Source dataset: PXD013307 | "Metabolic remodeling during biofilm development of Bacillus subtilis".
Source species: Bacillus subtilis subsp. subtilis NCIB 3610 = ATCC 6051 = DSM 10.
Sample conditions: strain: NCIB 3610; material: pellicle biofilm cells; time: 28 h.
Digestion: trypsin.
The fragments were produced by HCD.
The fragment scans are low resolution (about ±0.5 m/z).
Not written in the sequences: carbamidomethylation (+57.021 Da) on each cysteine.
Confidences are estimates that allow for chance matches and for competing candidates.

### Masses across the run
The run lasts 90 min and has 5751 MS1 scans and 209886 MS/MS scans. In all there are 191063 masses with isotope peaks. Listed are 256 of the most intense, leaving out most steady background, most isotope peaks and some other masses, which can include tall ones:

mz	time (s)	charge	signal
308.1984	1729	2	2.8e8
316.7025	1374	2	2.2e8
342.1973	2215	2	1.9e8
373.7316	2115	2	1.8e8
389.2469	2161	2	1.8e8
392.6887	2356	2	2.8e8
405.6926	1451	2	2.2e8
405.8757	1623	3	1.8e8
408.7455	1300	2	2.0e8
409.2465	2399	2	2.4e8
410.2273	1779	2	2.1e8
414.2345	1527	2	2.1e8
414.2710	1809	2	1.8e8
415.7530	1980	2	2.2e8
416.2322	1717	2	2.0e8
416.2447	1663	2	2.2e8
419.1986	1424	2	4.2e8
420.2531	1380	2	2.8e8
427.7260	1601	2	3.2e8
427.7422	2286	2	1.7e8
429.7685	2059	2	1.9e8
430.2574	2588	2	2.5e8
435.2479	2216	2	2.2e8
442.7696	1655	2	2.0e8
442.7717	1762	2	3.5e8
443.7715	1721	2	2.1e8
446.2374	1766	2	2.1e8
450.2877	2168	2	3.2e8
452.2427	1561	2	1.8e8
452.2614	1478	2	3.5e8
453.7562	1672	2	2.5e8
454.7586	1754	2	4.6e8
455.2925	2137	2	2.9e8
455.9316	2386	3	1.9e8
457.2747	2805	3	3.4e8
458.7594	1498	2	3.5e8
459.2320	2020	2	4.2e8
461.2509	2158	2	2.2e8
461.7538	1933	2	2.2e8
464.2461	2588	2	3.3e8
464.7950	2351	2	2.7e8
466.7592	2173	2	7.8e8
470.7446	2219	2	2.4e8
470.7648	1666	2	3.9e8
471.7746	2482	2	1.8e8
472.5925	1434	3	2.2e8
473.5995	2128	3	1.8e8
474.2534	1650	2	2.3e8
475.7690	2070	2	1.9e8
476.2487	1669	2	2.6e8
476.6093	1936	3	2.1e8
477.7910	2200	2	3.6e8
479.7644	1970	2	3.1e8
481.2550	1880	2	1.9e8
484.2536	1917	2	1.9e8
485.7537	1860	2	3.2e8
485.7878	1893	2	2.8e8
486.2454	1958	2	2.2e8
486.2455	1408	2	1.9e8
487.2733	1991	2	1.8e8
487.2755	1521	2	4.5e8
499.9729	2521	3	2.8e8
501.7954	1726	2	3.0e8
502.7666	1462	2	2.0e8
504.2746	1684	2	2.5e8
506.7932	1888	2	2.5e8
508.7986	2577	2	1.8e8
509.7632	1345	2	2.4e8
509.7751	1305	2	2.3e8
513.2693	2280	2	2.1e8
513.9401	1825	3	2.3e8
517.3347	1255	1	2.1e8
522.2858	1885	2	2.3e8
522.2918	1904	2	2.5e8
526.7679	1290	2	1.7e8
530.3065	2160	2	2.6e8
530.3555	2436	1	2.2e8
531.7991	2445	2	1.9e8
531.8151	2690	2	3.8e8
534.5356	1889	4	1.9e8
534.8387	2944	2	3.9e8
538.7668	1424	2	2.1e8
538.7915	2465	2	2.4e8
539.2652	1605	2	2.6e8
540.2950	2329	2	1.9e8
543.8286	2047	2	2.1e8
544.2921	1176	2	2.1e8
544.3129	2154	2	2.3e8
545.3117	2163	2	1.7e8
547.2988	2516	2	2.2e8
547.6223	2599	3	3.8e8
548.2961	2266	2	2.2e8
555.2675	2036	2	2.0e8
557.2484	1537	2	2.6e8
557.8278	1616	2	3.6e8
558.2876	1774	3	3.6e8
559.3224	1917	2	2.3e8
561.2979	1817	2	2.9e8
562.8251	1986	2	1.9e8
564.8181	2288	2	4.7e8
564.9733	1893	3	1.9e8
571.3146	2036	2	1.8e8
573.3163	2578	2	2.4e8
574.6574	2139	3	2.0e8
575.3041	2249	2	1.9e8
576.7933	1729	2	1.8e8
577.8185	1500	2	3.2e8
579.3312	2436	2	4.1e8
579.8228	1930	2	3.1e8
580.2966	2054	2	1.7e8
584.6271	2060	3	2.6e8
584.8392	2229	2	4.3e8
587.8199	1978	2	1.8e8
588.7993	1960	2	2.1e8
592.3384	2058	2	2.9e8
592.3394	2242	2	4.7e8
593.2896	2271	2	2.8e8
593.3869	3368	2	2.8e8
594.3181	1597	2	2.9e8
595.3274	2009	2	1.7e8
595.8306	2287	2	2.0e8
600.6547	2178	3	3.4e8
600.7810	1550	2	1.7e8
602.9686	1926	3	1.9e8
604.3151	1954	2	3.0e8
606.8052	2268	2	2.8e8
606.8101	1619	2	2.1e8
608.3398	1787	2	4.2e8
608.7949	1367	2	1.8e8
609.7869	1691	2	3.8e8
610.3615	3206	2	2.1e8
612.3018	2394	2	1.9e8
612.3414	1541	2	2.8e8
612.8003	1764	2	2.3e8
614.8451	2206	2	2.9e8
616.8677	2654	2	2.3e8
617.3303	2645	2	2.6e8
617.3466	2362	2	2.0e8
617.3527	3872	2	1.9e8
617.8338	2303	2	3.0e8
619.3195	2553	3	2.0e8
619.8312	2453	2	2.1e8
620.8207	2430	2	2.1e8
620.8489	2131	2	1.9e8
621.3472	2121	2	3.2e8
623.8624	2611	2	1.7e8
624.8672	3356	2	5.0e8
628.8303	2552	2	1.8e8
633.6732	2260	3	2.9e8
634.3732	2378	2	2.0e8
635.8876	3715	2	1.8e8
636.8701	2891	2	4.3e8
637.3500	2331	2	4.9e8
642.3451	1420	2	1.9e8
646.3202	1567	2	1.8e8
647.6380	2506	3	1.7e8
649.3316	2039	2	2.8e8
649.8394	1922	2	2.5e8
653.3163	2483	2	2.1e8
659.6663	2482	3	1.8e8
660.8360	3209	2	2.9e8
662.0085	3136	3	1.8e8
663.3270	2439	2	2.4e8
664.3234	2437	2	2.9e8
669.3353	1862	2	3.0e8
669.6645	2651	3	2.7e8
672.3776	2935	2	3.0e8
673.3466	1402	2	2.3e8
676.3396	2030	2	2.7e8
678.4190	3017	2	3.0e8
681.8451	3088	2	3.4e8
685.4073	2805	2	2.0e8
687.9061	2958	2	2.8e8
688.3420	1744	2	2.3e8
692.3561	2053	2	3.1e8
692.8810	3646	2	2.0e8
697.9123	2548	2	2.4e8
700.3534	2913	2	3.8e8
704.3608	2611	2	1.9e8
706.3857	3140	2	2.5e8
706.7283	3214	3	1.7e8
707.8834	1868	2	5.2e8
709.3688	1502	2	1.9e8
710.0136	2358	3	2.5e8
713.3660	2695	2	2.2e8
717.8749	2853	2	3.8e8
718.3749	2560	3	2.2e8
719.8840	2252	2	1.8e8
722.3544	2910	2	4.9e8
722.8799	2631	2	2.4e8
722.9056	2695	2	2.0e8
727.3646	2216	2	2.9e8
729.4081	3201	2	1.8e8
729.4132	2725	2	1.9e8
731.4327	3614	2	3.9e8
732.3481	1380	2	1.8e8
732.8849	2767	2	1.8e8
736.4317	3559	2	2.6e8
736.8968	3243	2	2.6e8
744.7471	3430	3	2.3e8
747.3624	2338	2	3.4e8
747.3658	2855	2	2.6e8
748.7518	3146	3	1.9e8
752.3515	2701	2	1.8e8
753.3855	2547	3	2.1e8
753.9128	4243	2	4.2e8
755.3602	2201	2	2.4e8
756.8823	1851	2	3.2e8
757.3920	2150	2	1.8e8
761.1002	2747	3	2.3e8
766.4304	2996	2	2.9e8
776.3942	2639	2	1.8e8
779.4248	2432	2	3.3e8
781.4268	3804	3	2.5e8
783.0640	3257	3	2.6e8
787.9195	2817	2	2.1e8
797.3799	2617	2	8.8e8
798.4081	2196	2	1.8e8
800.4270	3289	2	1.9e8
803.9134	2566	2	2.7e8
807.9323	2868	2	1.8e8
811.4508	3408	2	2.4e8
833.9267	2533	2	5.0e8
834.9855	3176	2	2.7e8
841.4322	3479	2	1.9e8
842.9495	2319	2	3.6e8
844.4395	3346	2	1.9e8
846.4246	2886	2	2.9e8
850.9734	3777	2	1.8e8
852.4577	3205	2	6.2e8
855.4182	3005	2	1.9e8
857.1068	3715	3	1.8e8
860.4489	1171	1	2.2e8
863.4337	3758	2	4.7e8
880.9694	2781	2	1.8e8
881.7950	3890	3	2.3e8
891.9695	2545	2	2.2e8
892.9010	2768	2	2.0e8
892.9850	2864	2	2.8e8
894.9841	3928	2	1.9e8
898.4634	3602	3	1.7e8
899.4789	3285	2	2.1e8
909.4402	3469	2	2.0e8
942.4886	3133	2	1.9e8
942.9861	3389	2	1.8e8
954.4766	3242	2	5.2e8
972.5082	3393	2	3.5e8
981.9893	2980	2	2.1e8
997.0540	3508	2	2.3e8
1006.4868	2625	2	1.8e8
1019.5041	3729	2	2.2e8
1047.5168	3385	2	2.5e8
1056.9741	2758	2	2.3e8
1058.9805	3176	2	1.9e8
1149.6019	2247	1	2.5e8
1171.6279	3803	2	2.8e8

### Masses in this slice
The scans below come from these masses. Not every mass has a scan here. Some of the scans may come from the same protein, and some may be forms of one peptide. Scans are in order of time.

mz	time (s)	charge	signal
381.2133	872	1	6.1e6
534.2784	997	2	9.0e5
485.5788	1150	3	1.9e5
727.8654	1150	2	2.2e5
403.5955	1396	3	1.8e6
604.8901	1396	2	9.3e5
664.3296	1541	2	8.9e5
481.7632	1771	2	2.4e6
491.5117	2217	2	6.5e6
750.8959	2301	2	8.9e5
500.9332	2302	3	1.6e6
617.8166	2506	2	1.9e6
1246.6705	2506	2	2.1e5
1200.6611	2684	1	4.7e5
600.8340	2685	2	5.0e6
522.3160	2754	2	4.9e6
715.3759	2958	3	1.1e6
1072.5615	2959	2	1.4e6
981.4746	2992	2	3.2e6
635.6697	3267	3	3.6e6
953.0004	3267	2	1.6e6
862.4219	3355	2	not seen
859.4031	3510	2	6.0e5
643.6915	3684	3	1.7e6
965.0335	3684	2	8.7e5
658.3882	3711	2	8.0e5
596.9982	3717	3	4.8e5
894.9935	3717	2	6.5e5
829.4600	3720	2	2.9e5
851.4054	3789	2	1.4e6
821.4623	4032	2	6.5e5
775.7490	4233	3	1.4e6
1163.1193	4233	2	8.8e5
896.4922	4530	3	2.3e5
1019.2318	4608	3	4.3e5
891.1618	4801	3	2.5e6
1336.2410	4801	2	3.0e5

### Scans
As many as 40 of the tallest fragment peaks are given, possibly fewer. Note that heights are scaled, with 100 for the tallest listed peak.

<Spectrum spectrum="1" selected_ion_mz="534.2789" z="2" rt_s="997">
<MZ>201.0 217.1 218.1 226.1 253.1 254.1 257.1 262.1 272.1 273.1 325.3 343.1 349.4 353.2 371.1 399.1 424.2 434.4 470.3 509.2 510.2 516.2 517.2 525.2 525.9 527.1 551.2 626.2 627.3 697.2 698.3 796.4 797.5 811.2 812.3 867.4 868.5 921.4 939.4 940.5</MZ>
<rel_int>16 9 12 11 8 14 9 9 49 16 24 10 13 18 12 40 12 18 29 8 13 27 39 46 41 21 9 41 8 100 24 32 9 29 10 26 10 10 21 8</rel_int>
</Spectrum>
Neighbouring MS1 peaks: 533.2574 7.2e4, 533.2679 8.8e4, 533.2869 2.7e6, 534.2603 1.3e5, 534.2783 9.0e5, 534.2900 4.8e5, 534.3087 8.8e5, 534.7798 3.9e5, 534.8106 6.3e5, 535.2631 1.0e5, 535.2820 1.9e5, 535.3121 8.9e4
ID: EAAVAVQHDK (0.99)
Ion assignments: 201.0 b2, 254.1 b3-H2O, 262.1 y2, 272.1 b3, 343.1 a4, 349.4 y6++, 353.2 b4-H2O, 371.1 b4, 399.1 y3, 424.2 b5-H2O, 434.4 y8++, 509.2 y4-H2O, 510.2 y4-NH3, 525.2 p-H2O++, 527.1 y4, 626.2 y5, 627.3 y5 isotope, 697.2 y6, 698.3 y6 isotope, 796.4 y7, 797.5 y7 isotope, 867.4 y8, 868.5 y8 isotope, 921.4 b9 or y9-NH3

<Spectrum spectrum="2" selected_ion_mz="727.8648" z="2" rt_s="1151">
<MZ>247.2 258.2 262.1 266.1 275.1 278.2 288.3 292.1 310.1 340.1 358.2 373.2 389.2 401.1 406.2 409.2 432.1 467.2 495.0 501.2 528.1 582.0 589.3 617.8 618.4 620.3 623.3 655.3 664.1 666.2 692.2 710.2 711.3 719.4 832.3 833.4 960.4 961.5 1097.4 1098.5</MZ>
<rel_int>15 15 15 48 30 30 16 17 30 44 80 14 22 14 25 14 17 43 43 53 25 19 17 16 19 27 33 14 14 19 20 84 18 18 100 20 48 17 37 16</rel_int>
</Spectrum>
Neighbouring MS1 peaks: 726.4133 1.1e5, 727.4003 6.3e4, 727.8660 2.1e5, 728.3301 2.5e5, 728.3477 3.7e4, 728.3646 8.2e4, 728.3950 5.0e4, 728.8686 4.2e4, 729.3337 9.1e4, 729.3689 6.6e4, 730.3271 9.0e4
ID: GYHHKPDLTQMK (0.99)
Ion assignments: 278.2 y2, 340.1 b3-H2O, 358.2 b3, 389.2 y3-NH3, 406.2 y3, 467.2 a4, 495.0 b4, 589.3 b10++, 617.8 y10++, 620.3 y5, 623.3 b5, 832.3 y7, 833.4 y7 isotope, 960.4 y8, 961.5 y8 isotope, 1097.4 y9, 1098.5 y9 isotope

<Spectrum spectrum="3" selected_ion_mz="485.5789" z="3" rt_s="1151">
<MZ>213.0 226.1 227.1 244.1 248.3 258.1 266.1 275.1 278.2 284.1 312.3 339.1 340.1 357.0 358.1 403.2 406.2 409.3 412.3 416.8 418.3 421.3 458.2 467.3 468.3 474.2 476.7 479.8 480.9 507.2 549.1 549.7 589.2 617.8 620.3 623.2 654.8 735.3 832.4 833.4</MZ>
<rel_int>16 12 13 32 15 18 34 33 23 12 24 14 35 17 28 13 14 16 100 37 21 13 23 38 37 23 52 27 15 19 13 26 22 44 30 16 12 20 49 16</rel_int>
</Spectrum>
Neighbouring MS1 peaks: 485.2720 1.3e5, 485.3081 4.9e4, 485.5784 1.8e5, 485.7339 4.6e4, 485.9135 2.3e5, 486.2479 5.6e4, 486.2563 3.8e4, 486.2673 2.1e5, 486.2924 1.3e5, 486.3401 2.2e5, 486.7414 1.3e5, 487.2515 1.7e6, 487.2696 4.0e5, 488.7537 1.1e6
Same neutral mass as scan 2, in a different charge state and at about the same time. Shared peaks include scan 2's b3, b5, b10++, y2, y3, y5, y7 and y10++.
ID: GYHHKPDLTQMK (0.99)
Ion assignments: 248.3 b4++, 278.2 y2, 312.3 b5++, 340.1 b3-H2O, 358.1 b3, 406.2 y3, 409.3 b7-H2O++, 412.3 y10+++, 416.8 y7++, 418.3 b7++, 479.8 p-H2O+++, 507.2 y4, 589.2 b10++, 617.8 y10++, 620.3 y5, 623.2 b5, 654.8 b11++, 735.3 y6, 832.4 y7, 833.4 y7 isotope

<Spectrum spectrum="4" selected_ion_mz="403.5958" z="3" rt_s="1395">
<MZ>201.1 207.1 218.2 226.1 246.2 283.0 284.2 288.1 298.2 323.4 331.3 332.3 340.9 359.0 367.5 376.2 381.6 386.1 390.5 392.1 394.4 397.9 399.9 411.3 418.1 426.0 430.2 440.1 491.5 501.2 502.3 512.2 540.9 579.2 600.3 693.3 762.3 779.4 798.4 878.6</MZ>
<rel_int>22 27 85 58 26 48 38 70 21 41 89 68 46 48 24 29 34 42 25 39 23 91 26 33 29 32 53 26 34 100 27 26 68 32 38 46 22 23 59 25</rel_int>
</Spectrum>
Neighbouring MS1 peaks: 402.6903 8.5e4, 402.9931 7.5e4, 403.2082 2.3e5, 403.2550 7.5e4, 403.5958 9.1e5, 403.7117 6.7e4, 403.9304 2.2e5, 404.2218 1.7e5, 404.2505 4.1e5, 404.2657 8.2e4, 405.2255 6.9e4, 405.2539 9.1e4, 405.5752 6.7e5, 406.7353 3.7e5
ID: KGPKPTVAVLAK (0.99)
Ion assignments: 201.1 y2-NH3, 218.2 y2, 283.0 b3, 331.3 y3 or b10+++, 390.5 b8++, 399.9 y8++, 411.3 b4, 430.2 y4, 440.1 b9++, 501.2 y5, 502.3 y5 isotope, 512.2 y10++, 540.9 y11++, 600.3 y6, 779.4 b8, 798.4 y8

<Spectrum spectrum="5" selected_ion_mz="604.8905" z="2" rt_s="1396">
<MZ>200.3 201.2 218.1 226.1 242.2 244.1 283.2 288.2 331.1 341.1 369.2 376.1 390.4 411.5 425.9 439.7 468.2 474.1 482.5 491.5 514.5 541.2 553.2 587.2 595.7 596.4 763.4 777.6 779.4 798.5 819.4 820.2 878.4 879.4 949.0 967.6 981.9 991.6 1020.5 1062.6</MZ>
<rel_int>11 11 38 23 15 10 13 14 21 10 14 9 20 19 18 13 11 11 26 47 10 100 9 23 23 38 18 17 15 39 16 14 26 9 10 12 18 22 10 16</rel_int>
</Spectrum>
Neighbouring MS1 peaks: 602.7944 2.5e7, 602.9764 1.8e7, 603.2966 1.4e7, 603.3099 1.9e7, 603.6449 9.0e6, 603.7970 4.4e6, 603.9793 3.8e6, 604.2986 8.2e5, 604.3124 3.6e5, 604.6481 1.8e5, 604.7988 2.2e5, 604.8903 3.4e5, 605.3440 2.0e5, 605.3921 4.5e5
Same neutral mass as scan 4, at another charge and at about the same time. Shared peaks include scan 4's b3, b8, y2, y8 and y11++.
ID: KGPKPTVAVLAK (0.99)
Ion assignments: 201.2 y2-NH3, 218.1 y2, 283.2 b3, 331.1 y3, 541.2 y11++, 595.7 p-H2O++, 779.4 b8, 798.5 y8, 878.4 b9, 879.4 b9 isotope, 991.6 b10, 1062.6 b11

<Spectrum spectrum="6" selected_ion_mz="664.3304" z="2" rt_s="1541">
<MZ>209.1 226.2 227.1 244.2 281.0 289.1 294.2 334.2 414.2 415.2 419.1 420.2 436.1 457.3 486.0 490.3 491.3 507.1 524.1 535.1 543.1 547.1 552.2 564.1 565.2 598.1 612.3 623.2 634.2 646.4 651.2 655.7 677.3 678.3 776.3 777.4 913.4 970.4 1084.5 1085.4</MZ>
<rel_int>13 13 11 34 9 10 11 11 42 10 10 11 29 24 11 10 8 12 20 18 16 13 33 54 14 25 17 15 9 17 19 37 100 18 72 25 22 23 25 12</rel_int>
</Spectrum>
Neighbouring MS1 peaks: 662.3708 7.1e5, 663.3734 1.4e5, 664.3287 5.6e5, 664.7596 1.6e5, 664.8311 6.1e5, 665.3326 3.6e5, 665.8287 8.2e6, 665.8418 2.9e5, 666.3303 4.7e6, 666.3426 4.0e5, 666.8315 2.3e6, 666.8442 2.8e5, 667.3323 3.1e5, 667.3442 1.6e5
ID: DQNGHVIQFNR (0.99)
Ion assignments: 244.2 b2, 289.1 y2, 419.1 y3-NH3, 436.1 y3, 457.3 y7++, 524.1 a5, 535.1 b5-NH3, 552.2 b5, 564.1 y4, 565.2 y4 isotope, 634.2 b6-NH3, 651.2 b6, 655.7 p-H2O++, 677.3 y5, 678.3 y5 isotope, 776.3 y6, 777.4 y6 isotope, 913.4 y7, 970.4 y8, 1084.5 y9, 1085.4 y9 isotope

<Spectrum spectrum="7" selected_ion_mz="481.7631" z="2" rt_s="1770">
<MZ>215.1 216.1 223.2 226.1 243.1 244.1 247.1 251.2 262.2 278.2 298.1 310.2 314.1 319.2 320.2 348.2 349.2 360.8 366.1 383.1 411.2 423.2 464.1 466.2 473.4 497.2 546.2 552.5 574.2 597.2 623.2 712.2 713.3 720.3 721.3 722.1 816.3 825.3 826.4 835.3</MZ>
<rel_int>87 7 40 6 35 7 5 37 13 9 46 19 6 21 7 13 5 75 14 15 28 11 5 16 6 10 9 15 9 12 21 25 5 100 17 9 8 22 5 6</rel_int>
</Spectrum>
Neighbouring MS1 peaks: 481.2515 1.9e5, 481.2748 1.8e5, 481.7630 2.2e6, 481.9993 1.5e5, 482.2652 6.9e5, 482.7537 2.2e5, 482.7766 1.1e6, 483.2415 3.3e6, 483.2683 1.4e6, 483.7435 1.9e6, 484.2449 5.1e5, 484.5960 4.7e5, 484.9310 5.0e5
ID: LEPAEIYK (0.99)
Ion assignments: 215.1 a2, 226.1 b2-NH3, 243.1 b2, 310.2 y2, 360.8 y6++, 383.1 a4, 411.2 b4, 423.2 y3, 623.2 y5, 720.3 y6, 721.3 y6 isotope, 816.3 b7

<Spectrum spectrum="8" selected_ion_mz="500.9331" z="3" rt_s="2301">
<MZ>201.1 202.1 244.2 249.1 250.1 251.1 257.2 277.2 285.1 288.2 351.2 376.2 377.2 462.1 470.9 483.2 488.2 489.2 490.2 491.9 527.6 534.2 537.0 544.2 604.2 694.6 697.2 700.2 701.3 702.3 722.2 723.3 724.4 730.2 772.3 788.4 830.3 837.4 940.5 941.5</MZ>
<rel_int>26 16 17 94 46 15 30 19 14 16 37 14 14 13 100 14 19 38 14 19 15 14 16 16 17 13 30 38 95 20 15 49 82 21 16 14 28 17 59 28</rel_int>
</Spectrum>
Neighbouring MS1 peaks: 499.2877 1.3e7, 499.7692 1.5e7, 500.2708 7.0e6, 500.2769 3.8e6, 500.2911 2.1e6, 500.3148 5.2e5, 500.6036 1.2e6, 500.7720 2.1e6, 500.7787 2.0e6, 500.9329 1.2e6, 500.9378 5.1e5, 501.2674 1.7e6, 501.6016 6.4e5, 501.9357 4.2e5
ID: AGGVYIPIDAHYPK (0.90)
Ion assignments: 244.2 y2, 285.1 b4, 470.9 y8++, 527.6 y9++, 544.2 y4, 730.2 y6, 940.5 y8, 941.5 y8 isotope

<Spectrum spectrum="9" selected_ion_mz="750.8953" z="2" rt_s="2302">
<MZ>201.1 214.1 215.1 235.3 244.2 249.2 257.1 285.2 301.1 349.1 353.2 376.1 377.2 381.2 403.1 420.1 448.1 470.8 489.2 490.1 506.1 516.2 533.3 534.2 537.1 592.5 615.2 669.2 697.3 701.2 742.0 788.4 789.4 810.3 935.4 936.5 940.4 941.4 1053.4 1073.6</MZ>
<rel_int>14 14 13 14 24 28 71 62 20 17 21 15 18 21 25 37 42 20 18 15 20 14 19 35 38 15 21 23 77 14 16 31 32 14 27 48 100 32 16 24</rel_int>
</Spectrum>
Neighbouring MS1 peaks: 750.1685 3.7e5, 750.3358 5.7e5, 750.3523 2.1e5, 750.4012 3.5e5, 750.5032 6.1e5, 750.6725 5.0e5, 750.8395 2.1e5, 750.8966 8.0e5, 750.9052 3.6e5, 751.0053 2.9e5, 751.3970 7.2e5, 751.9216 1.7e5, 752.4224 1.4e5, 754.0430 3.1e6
Same neutral mass as scan 8, in a different charge state and at about the same time. Shared peaks include scan 8's b4, y2, y8 and y8++.
ID: AGGVYIPIDAHYPK (0.90)
Ion assignments: 244.2 y2, 257.1 a4, 285.2 b4, 420.1 a5, 448.1 b5, 470.8 y8++, 533.3 a6, 615.2 y5, 742.0 p-H2O++, 940.4 y8, 941.4 y8 isotope, 1053.4 y9

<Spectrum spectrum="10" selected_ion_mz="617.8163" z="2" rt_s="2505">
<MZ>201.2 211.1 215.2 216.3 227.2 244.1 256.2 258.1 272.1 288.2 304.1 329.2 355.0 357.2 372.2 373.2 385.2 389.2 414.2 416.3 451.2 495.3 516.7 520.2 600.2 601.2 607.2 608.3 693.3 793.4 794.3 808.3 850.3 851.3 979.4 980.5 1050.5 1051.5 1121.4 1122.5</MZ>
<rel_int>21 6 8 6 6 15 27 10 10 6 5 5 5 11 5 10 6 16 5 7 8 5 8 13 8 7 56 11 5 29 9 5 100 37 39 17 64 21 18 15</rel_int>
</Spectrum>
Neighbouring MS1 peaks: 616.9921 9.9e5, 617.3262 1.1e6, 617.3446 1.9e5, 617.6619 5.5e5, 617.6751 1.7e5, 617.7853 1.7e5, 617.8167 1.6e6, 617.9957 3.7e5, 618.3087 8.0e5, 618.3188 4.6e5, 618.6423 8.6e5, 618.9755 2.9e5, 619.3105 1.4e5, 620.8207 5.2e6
ID: LAAEGWSMTIR (0.99)
Ion assignments: 256.2 b3, 288.2 y2, 304.1 y5++, 357.2 a4, 372.2 y3-NH3, 385.2 b4, 389.2 y3, 414.2 a5, 516.7 y9-H2O++, 520.2 y4, 600.2 a6, 607.2 y5, 608.3 y5 isotope, 793.4 y6, 794.3 y6 isotope, 850.3 y7, 851.3 y7 isotope, 979.4 y8, 980.5 y8 isotope, 1050.5 y9, 1051.5 y9 isotope, 1121.4 y10, 1122.5 y10 isotope

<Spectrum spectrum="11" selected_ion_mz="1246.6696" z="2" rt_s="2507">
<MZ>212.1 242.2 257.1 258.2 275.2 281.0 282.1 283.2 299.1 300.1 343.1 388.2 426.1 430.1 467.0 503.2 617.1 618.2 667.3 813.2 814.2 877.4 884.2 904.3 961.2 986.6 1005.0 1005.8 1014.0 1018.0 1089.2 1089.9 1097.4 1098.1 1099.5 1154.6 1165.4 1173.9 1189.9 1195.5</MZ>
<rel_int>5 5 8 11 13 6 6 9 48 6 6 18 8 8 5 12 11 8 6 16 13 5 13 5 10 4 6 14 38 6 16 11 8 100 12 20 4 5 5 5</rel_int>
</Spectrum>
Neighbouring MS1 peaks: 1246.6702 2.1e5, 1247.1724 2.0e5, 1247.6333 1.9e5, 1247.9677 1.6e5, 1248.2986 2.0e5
ID: NALPAPNNVLSRPYTAPVNDLQK (0.50); else NALPAPNNVLSRPYTAPVNDIQK (0.50)
Leucine and isoleucine cannot be told apart here.
Ion assignments for the leading candidate: 257.1 y2-H2O, 258.2 y2-NH3, 275.2 y2, 281.0 b3-H2O, 282.1 b3-NH3, 299.1 b3, 388.2 y3, 467.0 b5, 503.2 y4, 617.1 y5, 813.2 y7, 884.2 y8, 986.6 b10-H2O, 1014.0 y18++, 1097.4 y20++, 1189.9 y22++

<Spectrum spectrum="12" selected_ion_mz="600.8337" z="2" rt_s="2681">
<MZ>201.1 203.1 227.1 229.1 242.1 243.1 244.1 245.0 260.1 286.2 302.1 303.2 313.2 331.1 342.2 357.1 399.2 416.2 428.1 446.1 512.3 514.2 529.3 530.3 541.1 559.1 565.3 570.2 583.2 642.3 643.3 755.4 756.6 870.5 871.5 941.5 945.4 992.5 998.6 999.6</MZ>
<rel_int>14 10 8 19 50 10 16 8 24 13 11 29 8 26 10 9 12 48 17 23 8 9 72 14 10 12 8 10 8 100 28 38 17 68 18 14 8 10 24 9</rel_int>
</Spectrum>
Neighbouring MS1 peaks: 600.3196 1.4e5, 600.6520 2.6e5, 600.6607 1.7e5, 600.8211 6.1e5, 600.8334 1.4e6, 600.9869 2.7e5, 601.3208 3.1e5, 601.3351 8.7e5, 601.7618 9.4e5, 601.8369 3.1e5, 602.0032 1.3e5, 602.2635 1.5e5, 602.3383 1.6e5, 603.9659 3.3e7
ID: DSGADILLLQR (0.99)
Ion assignments: 203.1 b2, 242.1 b3-H2O, 260.1 b3, 303.2 y2, 331.1 b4, 399.2 y3-NH3, 416.2 y3, 428.1 b5-H2O, 446.1 b5, 512.3 y4-NH3, 529.3 y4, 530.3 y4 isotope, 541.1 b6-H2O, 559.1 b6, 642.3 y5, 643.3 y5 isotope, 755.4 y6, 870.5 y7, 871.5 y7 isotope, 941.5 y8, 998.6 y9, 999.6 y9 isotope

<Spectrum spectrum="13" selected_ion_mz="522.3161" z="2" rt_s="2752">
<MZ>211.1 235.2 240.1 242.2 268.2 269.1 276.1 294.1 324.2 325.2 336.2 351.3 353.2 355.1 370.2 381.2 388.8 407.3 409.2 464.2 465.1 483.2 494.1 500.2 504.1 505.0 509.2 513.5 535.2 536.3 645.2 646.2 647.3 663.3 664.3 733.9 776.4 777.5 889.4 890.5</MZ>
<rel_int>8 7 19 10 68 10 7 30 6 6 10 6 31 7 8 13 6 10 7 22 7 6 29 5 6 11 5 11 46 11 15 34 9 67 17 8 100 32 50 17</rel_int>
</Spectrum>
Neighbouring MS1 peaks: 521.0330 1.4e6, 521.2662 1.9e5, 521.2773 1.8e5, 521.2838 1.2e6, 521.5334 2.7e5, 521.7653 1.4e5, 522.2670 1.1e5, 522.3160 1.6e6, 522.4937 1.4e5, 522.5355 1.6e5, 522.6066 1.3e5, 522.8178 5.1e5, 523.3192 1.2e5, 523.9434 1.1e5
ID: GPLLQAGLFK (0.99)
Ion assignments: 240.1 a3, 268.2 b3 or y5++, 276.1 y2-H2O, 294.1 y2, 353.2 a4, 381.2 b4, 388.8 y7++, 407.3 y3, 464.2 y4, 465.1 y4 isotope, 509.2 b5, 513.5 p-H2O++, 535.2 y5, 536.3 y5 isotope, 663.3 y6, 664.3 y6 isotope, 776.4 y7, 777.5 y7 isotope, 889.4 y8, 890.5 y8 isotope

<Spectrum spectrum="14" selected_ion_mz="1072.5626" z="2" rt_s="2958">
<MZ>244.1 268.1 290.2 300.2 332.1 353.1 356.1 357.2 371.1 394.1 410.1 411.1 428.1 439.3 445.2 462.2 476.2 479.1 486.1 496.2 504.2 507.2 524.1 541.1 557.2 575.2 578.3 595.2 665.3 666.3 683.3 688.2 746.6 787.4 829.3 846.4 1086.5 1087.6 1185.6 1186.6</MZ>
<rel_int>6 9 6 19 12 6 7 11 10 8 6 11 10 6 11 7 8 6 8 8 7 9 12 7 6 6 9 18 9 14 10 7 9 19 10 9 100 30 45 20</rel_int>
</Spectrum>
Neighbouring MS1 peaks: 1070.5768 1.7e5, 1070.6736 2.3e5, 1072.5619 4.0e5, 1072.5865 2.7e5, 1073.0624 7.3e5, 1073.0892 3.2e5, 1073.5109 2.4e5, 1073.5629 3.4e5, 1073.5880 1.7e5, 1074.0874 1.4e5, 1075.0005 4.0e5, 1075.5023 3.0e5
ID: NGQAGLAAYIVPSDVNTNALR (0.99)
Ion assignments: 300.2 b3, 353.1 b4-H2O, 371.1 b4, 410.1 b5-H2O, 411.1 b5-NH3, 428.1 b5, 524.1 b6-NH3, 541.1 b6, 557.2 y5-NH3, 595.2 b7-NH3, 665.3 b8-H2O, 666.3 b8-NH3, 683.3 b8, 688.2 y6, 787.4 y7, 829.3 b9-NH3, 846.4 b9, 1086.5 y10, 1087.6 y10 isotope, 1185.6 y11, 1186.6 y11 isotope

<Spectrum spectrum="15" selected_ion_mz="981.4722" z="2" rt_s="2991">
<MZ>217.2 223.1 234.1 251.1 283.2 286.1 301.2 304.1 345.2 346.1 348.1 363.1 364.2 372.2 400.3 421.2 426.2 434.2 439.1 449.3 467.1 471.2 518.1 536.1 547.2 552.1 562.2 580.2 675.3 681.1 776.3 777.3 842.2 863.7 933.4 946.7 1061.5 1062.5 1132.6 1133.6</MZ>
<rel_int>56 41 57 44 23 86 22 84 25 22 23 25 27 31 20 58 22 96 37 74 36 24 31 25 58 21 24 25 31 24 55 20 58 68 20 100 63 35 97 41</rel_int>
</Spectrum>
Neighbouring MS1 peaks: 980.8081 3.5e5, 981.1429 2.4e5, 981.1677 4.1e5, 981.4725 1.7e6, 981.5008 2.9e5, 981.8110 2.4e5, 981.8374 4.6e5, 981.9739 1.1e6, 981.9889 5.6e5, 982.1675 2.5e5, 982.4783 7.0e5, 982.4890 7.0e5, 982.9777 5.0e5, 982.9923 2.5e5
ID: TDSYLSYADGLTQIAESK (0.99)
Ion assignments: 217.2 b2, 234.1 y2, 286.1 b3-H2O, 304.1 b3, 345.2 y3-H2O, 363.1 y3, 434.2 y4, 439.1 a4, 467.1 b4, 547.2 y5, 552.1 a5, 562.2 b5-H2O, 580.2 b5, 675.3 y6, 776.3 y7, 777.3 y7 isotope, 1061.5 y10, 1062.5 y10 isotope, 1132.6 y11, 1133.6 y11 isotope

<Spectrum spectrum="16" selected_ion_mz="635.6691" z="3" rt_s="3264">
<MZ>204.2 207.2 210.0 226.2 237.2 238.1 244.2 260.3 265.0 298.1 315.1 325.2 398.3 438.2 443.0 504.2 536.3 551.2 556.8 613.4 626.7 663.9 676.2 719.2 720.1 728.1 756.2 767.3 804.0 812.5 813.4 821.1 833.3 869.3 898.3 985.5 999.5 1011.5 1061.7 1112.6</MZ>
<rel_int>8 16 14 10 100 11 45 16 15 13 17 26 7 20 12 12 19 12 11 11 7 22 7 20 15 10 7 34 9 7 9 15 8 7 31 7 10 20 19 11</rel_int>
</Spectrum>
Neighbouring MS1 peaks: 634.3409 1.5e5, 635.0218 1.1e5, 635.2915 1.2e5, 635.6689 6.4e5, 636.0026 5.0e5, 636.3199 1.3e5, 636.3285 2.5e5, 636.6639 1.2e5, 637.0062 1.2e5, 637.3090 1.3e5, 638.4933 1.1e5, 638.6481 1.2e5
ID: TYWQTILDAHTAFLPK (0.99)
Ion assignments: 226.2 y2-H2O or b3++, 237.2 a2, 244.2 y2, 265.0 b2, 443.0 y8++ or y12+++, 504.2 y4, 551.2 a4, 556.8 y10++, 613.4 y11++, 663.9 y12++, 676.2 y6, 728.1 y13++, 813.4 y7, 821.1 y14++, 999.5 y9, 1112.6 y10

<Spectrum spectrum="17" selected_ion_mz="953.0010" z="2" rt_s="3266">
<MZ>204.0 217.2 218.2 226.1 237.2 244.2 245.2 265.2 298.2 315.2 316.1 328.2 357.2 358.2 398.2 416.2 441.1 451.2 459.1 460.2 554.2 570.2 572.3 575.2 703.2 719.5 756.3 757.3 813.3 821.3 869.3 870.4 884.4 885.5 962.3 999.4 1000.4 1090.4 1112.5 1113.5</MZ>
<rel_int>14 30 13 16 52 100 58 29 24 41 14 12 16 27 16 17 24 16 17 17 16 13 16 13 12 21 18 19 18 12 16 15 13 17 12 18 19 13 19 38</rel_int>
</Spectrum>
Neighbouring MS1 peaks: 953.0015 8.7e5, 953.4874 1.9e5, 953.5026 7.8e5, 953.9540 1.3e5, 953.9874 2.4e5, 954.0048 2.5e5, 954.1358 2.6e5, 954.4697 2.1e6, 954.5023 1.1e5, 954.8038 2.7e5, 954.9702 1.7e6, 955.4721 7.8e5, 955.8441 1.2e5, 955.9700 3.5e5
The same neutral mass as scan 16, in a different charge state and at about the same time. The peaks in common include that scan's b2, y2, y7, y9 and y10.
ID: TYWQTILDAHTAFLPK (0.99)
Ion assignments: 226.1 y2-H2O, 237.2 a2, 244.2 y2, 265.2 b2, 357.2 y3, 451.2 b3, 575.2 y5, 813.3 y7, 884.4 y8, 999.4 y9, 1112.5 y10

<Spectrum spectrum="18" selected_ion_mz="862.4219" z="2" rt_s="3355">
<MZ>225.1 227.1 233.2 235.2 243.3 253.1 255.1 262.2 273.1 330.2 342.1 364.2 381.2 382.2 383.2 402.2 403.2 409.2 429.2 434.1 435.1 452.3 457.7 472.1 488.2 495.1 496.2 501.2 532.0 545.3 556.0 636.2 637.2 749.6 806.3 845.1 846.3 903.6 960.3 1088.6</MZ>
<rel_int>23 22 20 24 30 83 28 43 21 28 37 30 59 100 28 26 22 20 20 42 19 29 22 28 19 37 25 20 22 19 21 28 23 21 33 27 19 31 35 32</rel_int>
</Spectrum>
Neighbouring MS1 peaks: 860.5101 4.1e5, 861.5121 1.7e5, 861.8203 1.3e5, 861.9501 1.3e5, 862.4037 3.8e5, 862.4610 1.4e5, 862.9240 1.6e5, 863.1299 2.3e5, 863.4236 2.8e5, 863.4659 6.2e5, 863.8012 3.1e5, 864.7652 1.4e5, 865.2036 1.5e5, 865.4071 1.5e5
ID: DHELFGLYISDWTK (0.90)
Ion assignments: 225.1 a2, 235.2 b2-H2O, 253.1 b2, 364.2 b3-H2O, 382.2 b3, 383.2 b3 isotope, 434.1 y3, 488.2 b8++, 495.1 b4, 636.2 y5, 749.6 y6, 1088.6 b9

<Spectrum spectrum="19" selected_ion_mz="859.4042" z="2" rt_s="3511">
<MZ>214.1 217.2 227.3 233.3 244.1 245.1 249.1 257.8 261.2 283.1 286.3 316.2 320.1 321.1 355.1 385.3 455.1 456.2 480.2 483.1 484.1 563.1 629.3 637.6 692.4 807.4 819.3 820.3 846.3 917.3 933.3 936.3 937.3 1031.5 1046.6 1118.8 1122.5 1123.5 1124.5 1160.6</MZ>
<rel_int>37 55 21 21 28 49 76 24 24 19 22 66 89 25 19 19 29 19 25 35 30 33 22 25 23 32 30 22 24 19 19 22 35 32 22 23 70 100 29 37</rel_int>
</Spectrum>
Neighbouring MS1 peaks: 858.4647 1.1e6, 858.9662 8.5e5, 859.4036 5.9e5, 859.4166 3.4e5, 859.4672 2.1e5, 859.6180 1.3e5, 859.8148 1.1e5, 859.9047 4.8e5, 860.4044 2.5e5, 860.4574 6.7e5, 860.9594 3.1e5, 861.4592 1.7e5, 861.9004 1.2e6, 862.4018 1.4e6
ID: TM[+15.9949]AYIWEDVLSMSR (0.99)
Ion assignments: 244.1 y2-H2O, 245.1 y2-NH3, 249.1 b2, 320.1 b3, 455.1 a4, 480.2 y4, 483.1 b4, 692.4 y6, 807.4 y7, 936.3 y8, 1122.5 y9

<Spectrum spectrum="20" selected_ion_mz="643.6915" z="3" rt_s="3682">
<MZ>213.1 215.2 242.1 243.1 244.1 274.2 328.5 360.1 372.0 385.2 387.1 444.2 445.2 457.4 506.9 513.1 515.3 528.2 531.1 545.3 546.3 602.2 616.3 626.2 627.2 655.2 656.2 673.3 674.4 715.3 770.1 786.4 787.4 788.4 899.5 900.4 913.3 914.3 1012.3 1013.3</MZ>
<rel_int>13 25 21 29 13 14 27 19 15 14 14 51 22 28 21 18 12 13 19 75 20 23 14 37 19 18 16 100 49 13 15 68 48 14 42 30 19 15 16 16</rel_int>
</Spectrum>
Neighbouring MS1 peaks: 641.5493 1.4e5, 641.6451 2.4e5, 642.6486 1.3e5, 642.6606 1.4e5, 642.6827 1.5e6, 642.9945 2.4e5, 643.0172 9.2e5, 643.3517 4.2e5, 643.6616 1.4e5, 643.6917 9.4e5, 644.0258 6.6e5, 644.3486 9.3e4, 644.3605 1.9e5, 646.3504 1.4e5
ID: IETEEIESVLLQTGLVR (0.99)
Ion assignments: 215.2 a2, 243.1 b2, 274.2 y2, 387.1 y3, 444.2 y4, 457.4 b8-H2O++, 506.9 b9-H2O++, 545.3 y5, 546.3 y5 isotope, 602.2 b5, 673.3 y6, 674.4 y6 isotope, 715.3 b6, 786.4 y7, 899.5 y8, 900.4 y8 isotope

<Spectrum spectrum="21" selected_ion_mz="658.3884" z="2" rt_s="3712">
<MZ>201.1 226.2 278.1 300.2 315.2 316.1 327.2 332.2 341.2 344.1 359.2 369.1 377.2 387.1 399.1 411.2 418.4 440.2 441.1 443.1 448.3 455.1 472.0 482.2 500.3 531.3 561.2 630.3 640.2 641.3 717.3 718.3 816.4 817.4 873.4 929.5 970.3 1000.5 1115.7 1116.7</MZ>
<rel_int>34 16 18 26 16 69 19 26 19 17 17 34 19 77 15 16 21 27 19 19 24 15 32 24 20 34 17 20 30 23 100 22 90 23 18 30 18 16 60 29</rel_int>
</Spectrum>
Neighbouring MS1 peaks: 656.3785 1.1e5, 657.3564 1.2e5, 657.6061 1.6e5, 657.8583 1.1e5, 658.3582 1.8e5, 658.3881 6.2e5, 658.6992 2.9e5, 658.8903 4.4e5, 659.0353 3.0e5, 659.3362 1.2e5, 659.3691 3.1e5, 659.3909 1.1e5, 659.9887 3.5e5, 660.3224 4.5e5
ID: SIDAIVGVLAVMK (0.99)
Ion assignments: 201.1 b2, 278.1 y2, 316.1 b3, 369.1 b4-H2O, 377.2 y3, 387.1 b4, 448.3 y4, 482.2 b5-H2O, 500.3 b5, 561.2 y5, 717.3 y7, 718.3 y7 isotope, 816.4 y8, 817.4 y8 isotope, 929.5 y9, 1000.5 y10, 1115.7 y11, 1116.7 y11 isotope

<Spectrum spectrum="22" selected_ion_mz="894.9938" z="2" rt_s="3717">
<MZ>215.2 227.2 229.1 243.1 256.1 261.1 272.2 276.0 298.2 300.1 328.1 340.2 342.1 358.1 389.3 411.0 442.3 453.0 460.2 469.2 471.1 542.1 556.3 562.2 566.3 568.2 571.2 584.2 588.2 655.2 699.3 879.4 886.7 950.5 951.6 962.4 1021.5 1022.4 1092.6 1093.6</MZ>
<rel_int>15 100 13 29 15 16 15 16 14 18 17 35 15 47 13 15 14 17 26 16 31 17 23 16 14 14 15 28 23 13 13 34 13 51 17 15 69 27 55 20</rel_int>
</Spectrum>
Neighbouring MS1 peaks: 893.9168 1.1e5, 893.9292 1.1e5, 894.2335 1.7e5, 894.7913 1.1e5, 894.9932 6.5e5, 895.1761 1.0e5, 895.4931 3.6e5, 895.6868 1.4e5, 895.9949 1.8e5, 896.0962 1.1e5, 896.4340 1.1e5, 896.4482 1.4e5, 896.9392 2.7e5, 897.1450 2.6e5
ID: ILLEDLAAAYQQALEK (0.99)
Ion assignments: 227.2 b2, 276.0 y2, 340.2 b3, 389.3 y3, 442.3 y4-H2O, 460.2 y4, 469.2 b4, 556.3 a5, 566.3 b5-H2O, 571.2 y5-NH3, 584.2 b5, 588.2 y5, 699.3 y6-NH3, 879.4 y7, 950.5 y8, 951.6 y8 isotope, 1021.5 y9, 1022.4 y9 isotope, 1092.6 y10, 1093.6 y10 isotope

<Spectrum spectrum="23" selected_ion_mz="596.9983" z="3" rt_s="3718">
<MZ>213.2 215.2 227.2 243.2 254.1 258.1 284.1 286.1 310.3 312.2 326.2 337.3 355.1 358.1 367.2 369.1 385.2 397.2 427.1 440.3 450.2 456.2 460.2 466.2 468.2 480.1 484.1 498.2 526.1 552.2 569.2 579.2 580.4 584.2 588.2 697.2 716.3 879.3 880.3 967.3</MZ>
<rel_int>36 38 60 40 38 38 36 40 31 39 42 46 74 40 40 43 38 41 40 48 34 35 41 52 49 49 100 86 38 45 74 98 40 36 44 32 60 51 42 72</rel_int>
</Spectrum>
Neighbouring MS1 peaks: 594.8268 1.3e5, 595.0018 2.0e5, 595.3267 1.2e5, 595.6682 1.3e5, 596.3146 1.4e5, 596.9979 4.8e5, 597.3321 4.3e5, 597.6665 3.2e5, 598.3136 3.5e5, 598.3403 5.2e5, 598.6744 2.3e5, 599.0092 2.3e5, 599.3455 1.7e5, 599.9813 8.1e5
The same neutral mass as scan 22, in a different charge state and at about the same time. The peaks in common include scan 22's b5, y4, y5 and y7.
ID: ILLEDLAAAYQQALEK (0.90)
Ion assignments: 312.2 a3, 456.2 b9++, 460.2 y4, 584.2 b5, 588.2 y5, 697.2 b6, 716.3 y6, 879.3 y7

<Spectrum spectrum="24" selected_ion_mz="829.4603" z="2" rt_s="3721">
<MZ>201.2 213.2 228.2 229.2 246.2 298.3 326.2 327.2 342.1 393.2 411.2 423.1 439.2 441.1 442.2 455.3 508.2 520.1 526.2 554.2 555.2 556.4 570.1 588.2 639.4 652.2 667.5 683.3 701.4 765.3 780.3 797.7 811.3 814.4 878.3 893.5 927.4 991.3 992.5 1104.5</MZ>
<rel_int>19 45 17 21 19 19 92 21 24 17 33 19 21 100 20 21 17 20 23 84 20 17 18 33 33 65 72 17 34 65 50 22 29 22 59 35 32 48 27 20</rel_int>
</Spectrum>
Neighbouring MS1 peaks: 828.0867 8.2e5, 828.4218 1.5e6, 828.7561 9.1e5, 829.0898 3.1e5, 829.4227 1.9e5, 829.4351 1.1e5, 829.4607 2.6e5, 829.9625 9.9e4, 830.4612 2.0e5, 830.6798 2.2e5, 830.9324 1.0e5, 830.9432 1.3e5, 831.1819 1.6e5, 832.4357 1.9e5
ID: LPDLDILILGSDM[+15.9949]VK (0.99)
Ion assignments: 228.2 y2-H2O, 246.2 y2, 326.2 b3, 393.2 y3, 411.2 a4, 439.2 b4, 508.2 y4, 526.2 a5, 554.2 b5, 555.2 b5 isotope, 652.2 y6, 765.3 y7, 780.3 b7, 878.3 y8, 893.5 b8, 991.3 y9, 992.5 y9 isotope, 1104.5 y10

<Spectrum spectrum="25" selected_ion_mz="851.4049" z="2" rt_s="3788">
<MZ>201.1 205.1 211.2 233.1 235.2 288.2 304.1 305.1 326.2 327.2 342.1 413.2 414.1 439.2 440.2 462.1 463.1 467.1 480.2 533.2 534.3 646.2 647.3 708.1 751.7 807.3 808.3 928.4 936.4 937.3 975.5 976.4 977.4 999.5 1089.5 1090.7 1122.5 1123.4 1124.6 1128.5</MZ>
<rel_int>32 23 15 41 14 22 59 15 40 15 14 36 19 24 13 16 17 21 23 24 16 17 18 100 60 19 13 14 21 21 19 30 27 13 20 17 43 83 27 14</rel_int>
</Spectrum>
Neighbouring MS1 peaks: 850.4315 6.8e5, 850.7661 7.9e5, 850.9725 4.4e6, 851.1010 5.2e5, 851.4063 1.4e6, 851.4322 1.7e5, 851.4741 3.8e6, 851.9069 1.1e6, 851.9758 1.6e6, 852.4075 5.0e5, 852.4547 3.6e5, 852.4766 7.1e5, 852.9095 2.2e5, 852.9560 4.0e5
Relative to scan 19, this peptide measures about 16.00 Da lighter. Shared peaks include scan 19's y4, y7, y8 and y9. Moved by the same mass: scan 19's b2 to 233.1, b3 to 304.1, b4 to 467.1.
ID: TMAYIWEDVLSMSR (0.99)
Ion assignments: 205.1 a2, 233.1 b2, 304.1 b3, 439.2 a4, 462.1 y4-H2O, 463.1 y4-NH3, 467.1 b4, 480.2 y4, 807.3 y7, 808.3 y7 isotope, 936.4 y8, 1122.5 y9

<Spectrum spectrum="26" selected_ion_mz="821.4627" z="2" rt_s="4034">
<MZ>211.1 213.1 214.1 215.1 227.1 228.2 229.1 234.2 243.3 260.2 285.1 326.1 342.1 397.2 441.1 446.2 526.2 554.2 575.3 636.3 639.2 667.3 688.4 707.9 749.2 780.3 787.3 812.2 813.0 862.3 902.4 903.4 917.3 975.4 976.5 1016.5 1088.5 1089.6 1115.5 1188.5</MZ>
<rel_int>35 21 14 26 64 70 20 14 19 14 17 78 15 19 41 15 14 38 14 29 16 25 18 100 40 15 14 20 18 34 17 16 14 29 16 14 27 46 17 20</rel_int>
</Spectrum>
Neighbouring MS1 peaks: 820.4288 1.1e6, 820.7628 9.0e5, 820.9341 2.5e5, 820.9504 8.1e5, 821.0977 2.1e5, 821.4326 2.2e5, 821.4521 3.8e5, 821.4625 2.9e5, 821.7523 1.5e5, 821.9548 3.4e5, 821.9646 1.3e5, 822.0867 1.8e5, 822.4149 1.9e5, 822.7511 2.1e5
Against scan 24, the neutral mass is about 16.00 Da lighter. Recurring here: scan 24's b3, b5 and b7. Moved by the same mass: that scan's y6 to 636.3, y7 to 749.2, y8 to 862.3, y9 to 975.4, y10 to 1088.5.
ID: LPDLDILILGSDMVK (0.99)
Ion assignments: 211.1 b2, 228.2 y2-H2O, 326.1 b3, 526.2 a5, 554.2 b5, 636.3 y6, 639.2 a6, 667.3 b6, 749.2 y7, 780.3 b7, 812.2 p-H2O++, 862.3 y8, 975.4 y9, 976.5 y9 isotope, 1088.5 y10

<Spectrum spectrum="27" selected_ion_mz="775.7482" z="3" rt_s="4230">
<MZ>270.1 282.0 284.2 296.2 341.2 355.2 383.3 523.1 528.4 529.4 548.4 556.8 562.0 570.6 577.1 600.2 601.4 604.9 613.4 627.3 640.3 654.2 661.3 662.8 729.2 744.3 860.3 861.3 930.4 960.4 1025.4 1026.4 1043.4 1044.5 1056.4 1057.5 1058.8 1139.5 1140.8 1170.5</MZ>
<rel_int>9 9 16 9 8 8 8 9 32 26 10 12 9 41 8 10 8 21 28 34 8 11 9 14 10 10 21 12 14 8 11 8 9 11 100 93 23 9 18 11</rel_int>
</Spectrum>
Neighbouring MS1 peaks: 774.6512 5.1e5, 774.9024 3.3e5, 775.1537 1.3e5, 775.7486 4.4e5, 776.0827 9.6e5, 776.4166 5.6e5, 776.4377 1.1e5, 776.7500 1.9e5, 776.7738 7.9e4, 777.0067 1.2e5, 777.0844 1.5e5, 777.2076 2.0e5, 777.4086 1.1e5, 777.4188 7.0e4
ID: ITVMESTPALIIPVMEYVYR (0.90)
Ion assignments: 296.2 b3-H2O, 600.2 y4, 661.3 b6, 729.2 y5, 744.3 b7-H2O, 860.3 y6, 861.3 y6 isotope, 930.4 b9, 1043.4 b10, 1056.4 y8

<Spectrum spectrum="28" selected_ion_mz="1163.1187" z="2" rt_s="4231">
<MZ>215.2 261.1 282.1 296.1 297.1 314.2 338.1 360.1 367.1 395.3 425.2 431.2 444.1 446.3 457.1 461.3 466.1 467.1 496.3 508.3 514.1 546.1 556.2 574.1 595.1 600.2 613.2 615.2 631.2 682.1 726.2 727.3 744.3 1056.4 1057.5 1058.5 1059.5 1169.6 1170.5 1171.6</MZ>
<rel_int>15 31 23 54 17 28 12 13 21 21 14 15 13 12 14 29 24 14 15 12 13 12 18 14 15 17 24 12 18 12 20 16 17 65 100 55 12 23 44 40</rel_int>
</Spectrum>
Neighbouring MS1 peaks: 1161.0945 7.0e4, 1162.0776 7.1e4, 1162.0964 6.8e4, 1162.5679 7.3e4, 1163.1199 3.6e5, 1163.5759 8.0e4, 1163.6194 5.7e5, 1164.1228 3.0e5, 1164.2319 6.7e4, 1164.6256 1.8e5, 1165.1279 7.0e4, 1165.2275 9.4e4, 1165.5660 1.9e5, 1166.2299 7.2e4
ID: ITVMESTPALIIPVMEYVYR (0.90)
Ion assignments: 215.2 b2, 296.1 b3-H2O, 314.2 b3, 338.1 y2, 546.1 a5, 556.2 b5-H2O, 574.1 b5, 600.2 y4, 744.3 b7-H2O, 1056.4 y8, 1169.6 y9

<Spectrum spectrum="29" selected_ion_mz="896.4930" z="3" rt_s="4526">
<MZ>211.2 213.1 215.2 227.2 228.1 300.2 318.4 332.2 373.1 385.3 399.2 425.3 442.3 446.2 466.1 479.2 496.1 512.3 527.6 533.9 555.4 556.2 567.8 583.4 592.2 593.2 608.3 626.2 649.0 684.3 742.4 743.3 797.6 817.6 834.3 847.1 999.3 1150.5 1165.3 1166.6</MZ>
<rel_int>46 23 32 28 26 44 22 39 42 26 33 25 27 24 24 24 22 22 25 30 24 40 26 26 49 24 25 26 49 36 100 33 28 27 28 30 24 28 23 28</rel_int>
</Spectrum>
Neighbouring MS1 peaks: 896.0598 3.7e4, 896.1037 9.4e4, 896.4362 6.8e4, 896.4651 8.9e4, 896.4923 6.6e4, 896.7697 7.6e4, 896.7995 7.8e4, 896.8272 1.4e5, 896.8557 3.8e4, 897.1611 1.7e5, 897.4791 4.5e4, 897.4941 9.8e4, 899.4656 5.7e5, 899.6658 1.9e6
ID: ELPAYM[+15.9949]IPAYLIPLVNMPLTLNGK (0.60)
Ion assignments: 215.2 a2, 300.2 y3-H2O, 318.4 y3, 556.2 b5-H2O, 583.4 b10++, 649.0 y12++, 742.4 y7, 743.3 y7 isotope, 834.3 b7

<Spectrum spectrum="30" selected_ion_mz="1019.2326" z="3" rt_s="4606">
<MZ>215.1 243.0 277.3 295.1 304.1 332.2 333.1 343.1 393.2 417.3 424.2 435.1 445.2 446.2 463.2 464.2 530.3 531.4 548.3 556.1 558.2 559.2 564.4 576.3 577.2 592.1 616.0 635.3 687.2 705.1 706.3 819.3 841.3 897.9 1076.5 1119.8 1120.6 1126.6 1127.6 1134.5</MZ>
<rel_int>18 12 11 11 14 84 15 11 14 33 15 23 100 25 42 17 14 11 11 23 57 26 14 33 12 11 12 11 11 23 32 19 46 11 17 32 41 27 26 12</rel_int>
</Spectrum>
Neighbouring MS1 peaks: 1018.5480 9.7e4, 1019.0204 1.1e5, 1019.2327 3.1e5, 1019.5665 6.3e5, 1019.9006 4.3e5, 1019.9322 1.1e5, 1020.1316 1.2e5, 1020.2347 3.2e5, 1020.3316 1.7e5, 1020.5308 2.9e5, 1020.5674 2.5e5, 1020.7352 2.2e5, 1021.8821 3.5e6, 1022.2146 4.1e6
ID: ELPAYMIPAYLIPLVNMPLTLNGKLDR (0.90)
Ion assignments: 215.1 a2, 243.0 b2, 393.2 b4-H2O, 556.1 b5-H2O, 705.1 b6, 841.3 y15++, 897.9 y16++, 1119.8 y20++, 1126.6 y10

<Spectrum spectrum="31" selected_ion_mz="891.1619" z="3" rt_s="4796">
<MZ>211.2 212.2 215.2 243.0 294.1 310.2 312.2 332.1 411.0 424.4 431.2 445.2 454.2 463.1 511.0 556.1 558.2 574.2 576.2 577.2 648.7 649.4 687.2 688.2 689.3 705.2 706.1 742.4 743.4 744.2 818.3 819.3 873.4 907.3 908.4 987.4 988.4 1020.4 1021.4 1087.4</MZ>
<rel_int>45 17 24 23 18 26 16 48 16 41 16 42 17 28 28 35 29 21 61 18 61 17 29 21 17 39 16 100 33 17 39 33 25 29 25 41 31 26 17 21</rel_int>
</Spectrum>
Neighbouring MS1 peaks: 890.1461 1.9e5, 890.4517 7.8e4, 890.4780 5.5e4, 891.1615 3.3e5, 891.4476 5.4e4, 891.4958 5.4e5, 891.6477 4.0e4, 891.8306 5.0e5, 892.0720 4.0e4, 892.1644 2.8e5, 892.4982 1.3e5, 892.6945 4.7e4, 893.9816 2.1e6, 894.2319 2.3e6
Against scan 30, the neutral mass is about 384.21 Da lighter. The peaks in common include that scan's b2 and b6. Moved by the same mass: that scan's y10 to 742.4 (y7 here).
ID: ELPAYMIPAYLIPLVNMPLTLNGK (0.90)
Ion assignments: 243.0 b2, 312.2 a3, 411.0 b4, 431.2 y4, 556.1 b5-H2O, 574.2 b5, 648.7 y12++, 687.2 b6-H2O, 705.2 b6, 706.1 b6 isotope, 742.4 y7, 743.4 y7 isotope, 818.3 b7, 873.4 y8, 987.4 y9, 988.4 y9 isotope

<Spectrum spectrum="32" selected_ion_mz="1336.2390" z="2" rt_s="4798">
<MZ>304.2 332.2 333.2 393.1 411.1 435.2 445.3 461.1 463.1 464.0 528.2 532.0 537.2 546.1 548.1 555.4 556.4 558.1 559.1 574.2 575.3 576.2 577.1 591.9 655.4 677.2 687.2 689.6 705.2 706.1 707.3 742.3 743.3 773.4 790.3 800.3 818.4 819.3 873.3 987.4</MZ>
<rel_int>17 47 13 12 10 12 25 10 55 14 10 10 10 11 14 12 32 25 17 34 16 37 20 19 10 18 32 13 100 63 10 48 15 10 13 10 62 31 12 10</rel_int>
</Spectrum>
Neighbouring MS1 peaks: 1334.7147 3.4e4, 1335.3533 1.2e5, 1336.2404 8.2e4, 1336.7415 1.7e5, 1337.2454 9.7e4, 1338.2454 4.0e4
Same neutral mass as scan 31, at another charge and at about the same time. Shared peaks include scan 31's b4, b5, b6, b7, y7, y8 and y9.
ID: ELPAYMIPAYLIPLVNMPLTLNGK (0.90)
Ion assignments: 393.1 b4-H2O, 411.1 b4, 532.0 y5, 574.2 b5, 575.3 b5 isotope, 677.2 a6, 687.2 b6-H2O, 705.2 b6, 742.3 y7, 743.3 y7 isotope, 790.3 a7, 800.3 b7-H2O, 818.4 b7, 819.3 b7 isotope, 873.3 y8, 987.4 y9

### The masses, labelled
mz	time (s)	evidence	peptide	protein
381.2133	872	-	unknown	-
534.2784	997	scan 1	EAAVAVQHDK	ppsA
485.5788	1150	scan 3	GYHHKPDLTQMK	ppsA
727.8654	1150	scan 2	GYHHKPDLTQMK	ppsA
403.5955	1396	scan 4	KGPKPTVAVLAK	ppsA
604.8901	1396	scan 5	KGPKPTVAVLAK	ppsA
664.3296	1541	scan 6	DQNGHVIQFNR	ppsA
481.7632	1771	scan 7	LEPAEIYK	ppsA
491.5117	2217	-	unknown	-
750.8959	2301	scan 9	AGGVYIPIDAHYPK	ppsA
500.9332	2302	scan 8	AGGVYIPIDAHYPK	ppsA
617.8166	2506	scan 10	LAAEGWSMTIR	ppsA
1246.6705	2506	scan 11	NALPAPNNVLSRPYTAPVNDLQK (I or L uncertain)	ppsA
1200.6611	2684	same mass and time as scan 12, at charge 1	DSGADILLLQR	ppsA
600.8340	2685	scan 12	DSGADILLLQR	ppsA
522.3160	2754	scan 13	GPLLQAGLFK	ppsA
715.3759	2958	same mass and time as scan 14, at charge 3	NGQAGLAAYIVPSDVNTNALR	ppsA
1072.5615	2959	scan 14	NGQAGLAAYIVPSDVNTNALR	ppsA
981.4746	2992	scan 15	TDSYLSYADGLTQIAESK	ppsA
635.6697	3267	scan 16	TYWQTILDAHTAFLPK	ppsA
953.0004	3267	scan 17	TYWQTILDAHTAFLPK	ppsA
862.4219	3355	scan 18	DHELFGLYISDWTK	ppsA
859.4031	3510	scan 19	TM[+15.9949]AYIWEDVLSMSR	ppsA
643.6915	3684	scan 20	IETEEIESVLLQTGLVR	ppsA
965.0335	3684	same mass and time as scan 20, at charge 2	IETEEIESVLLQTGLVR	ppsA
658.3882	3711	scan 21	SIDAIVGVLAVMK	ppsA
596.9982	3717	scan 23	ILLEDLAAAYQQALEK	ppsA
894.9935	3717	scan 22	ILLEDLAAAYQQALEK	ppsA
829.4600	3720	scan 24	LPDLDILILGSDM[+15.9949]VK	ppsA
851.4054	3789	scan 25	TMAYIWEDVLSMSR	ppsA
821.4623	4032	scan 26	LPDLDILILGSDMVK	ppsA
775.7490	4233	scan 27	ITVMESTPALIIPVMEYVYR	ppsA
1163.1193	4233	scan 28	ITVMESTPALIIPVMEYVYR	ppsA
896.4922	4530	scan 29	ELPAYM[+15.9949]IPAYLIPLVNMPLTLNGK (uncertain)	ppsA, if the peptide is right
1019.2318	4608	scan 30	ELPAYMIPAYLIPLVNMPLTLNGKLDR	ppsA
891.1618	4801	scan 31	ELPAYMIPAYLIPLVNMPLTLNGK	ppsA
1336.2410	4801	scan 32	ELPAYMIPAYLIPLVNMPLTLNGK	ppsA

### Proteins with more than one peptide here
- Scans 1, 2, 3, 4, 5, 6, 7, 8, 9, 10, 11, 12, 13, 14, 15, 16, 17, 18, 19, 20, 21, 22, 23, 24, 25, 26, 27, 28, 30, 31 and 32: 22 peptides of Plipastatin synthase subunit A (ppsA, P39845). These scans cover residues 1544-1555, 1557-1583, 1592-1602, 1720-1727, 1734-1753, 1758-1772, 1857-1868, 1912-1959, 1965-2028, 2052-2062, 2151-2161, 2167-2180, 2208-2217, 2240-2255, 2264-2281 and 2288-2303 of its 2561 residues. Scan 29 may belong here too.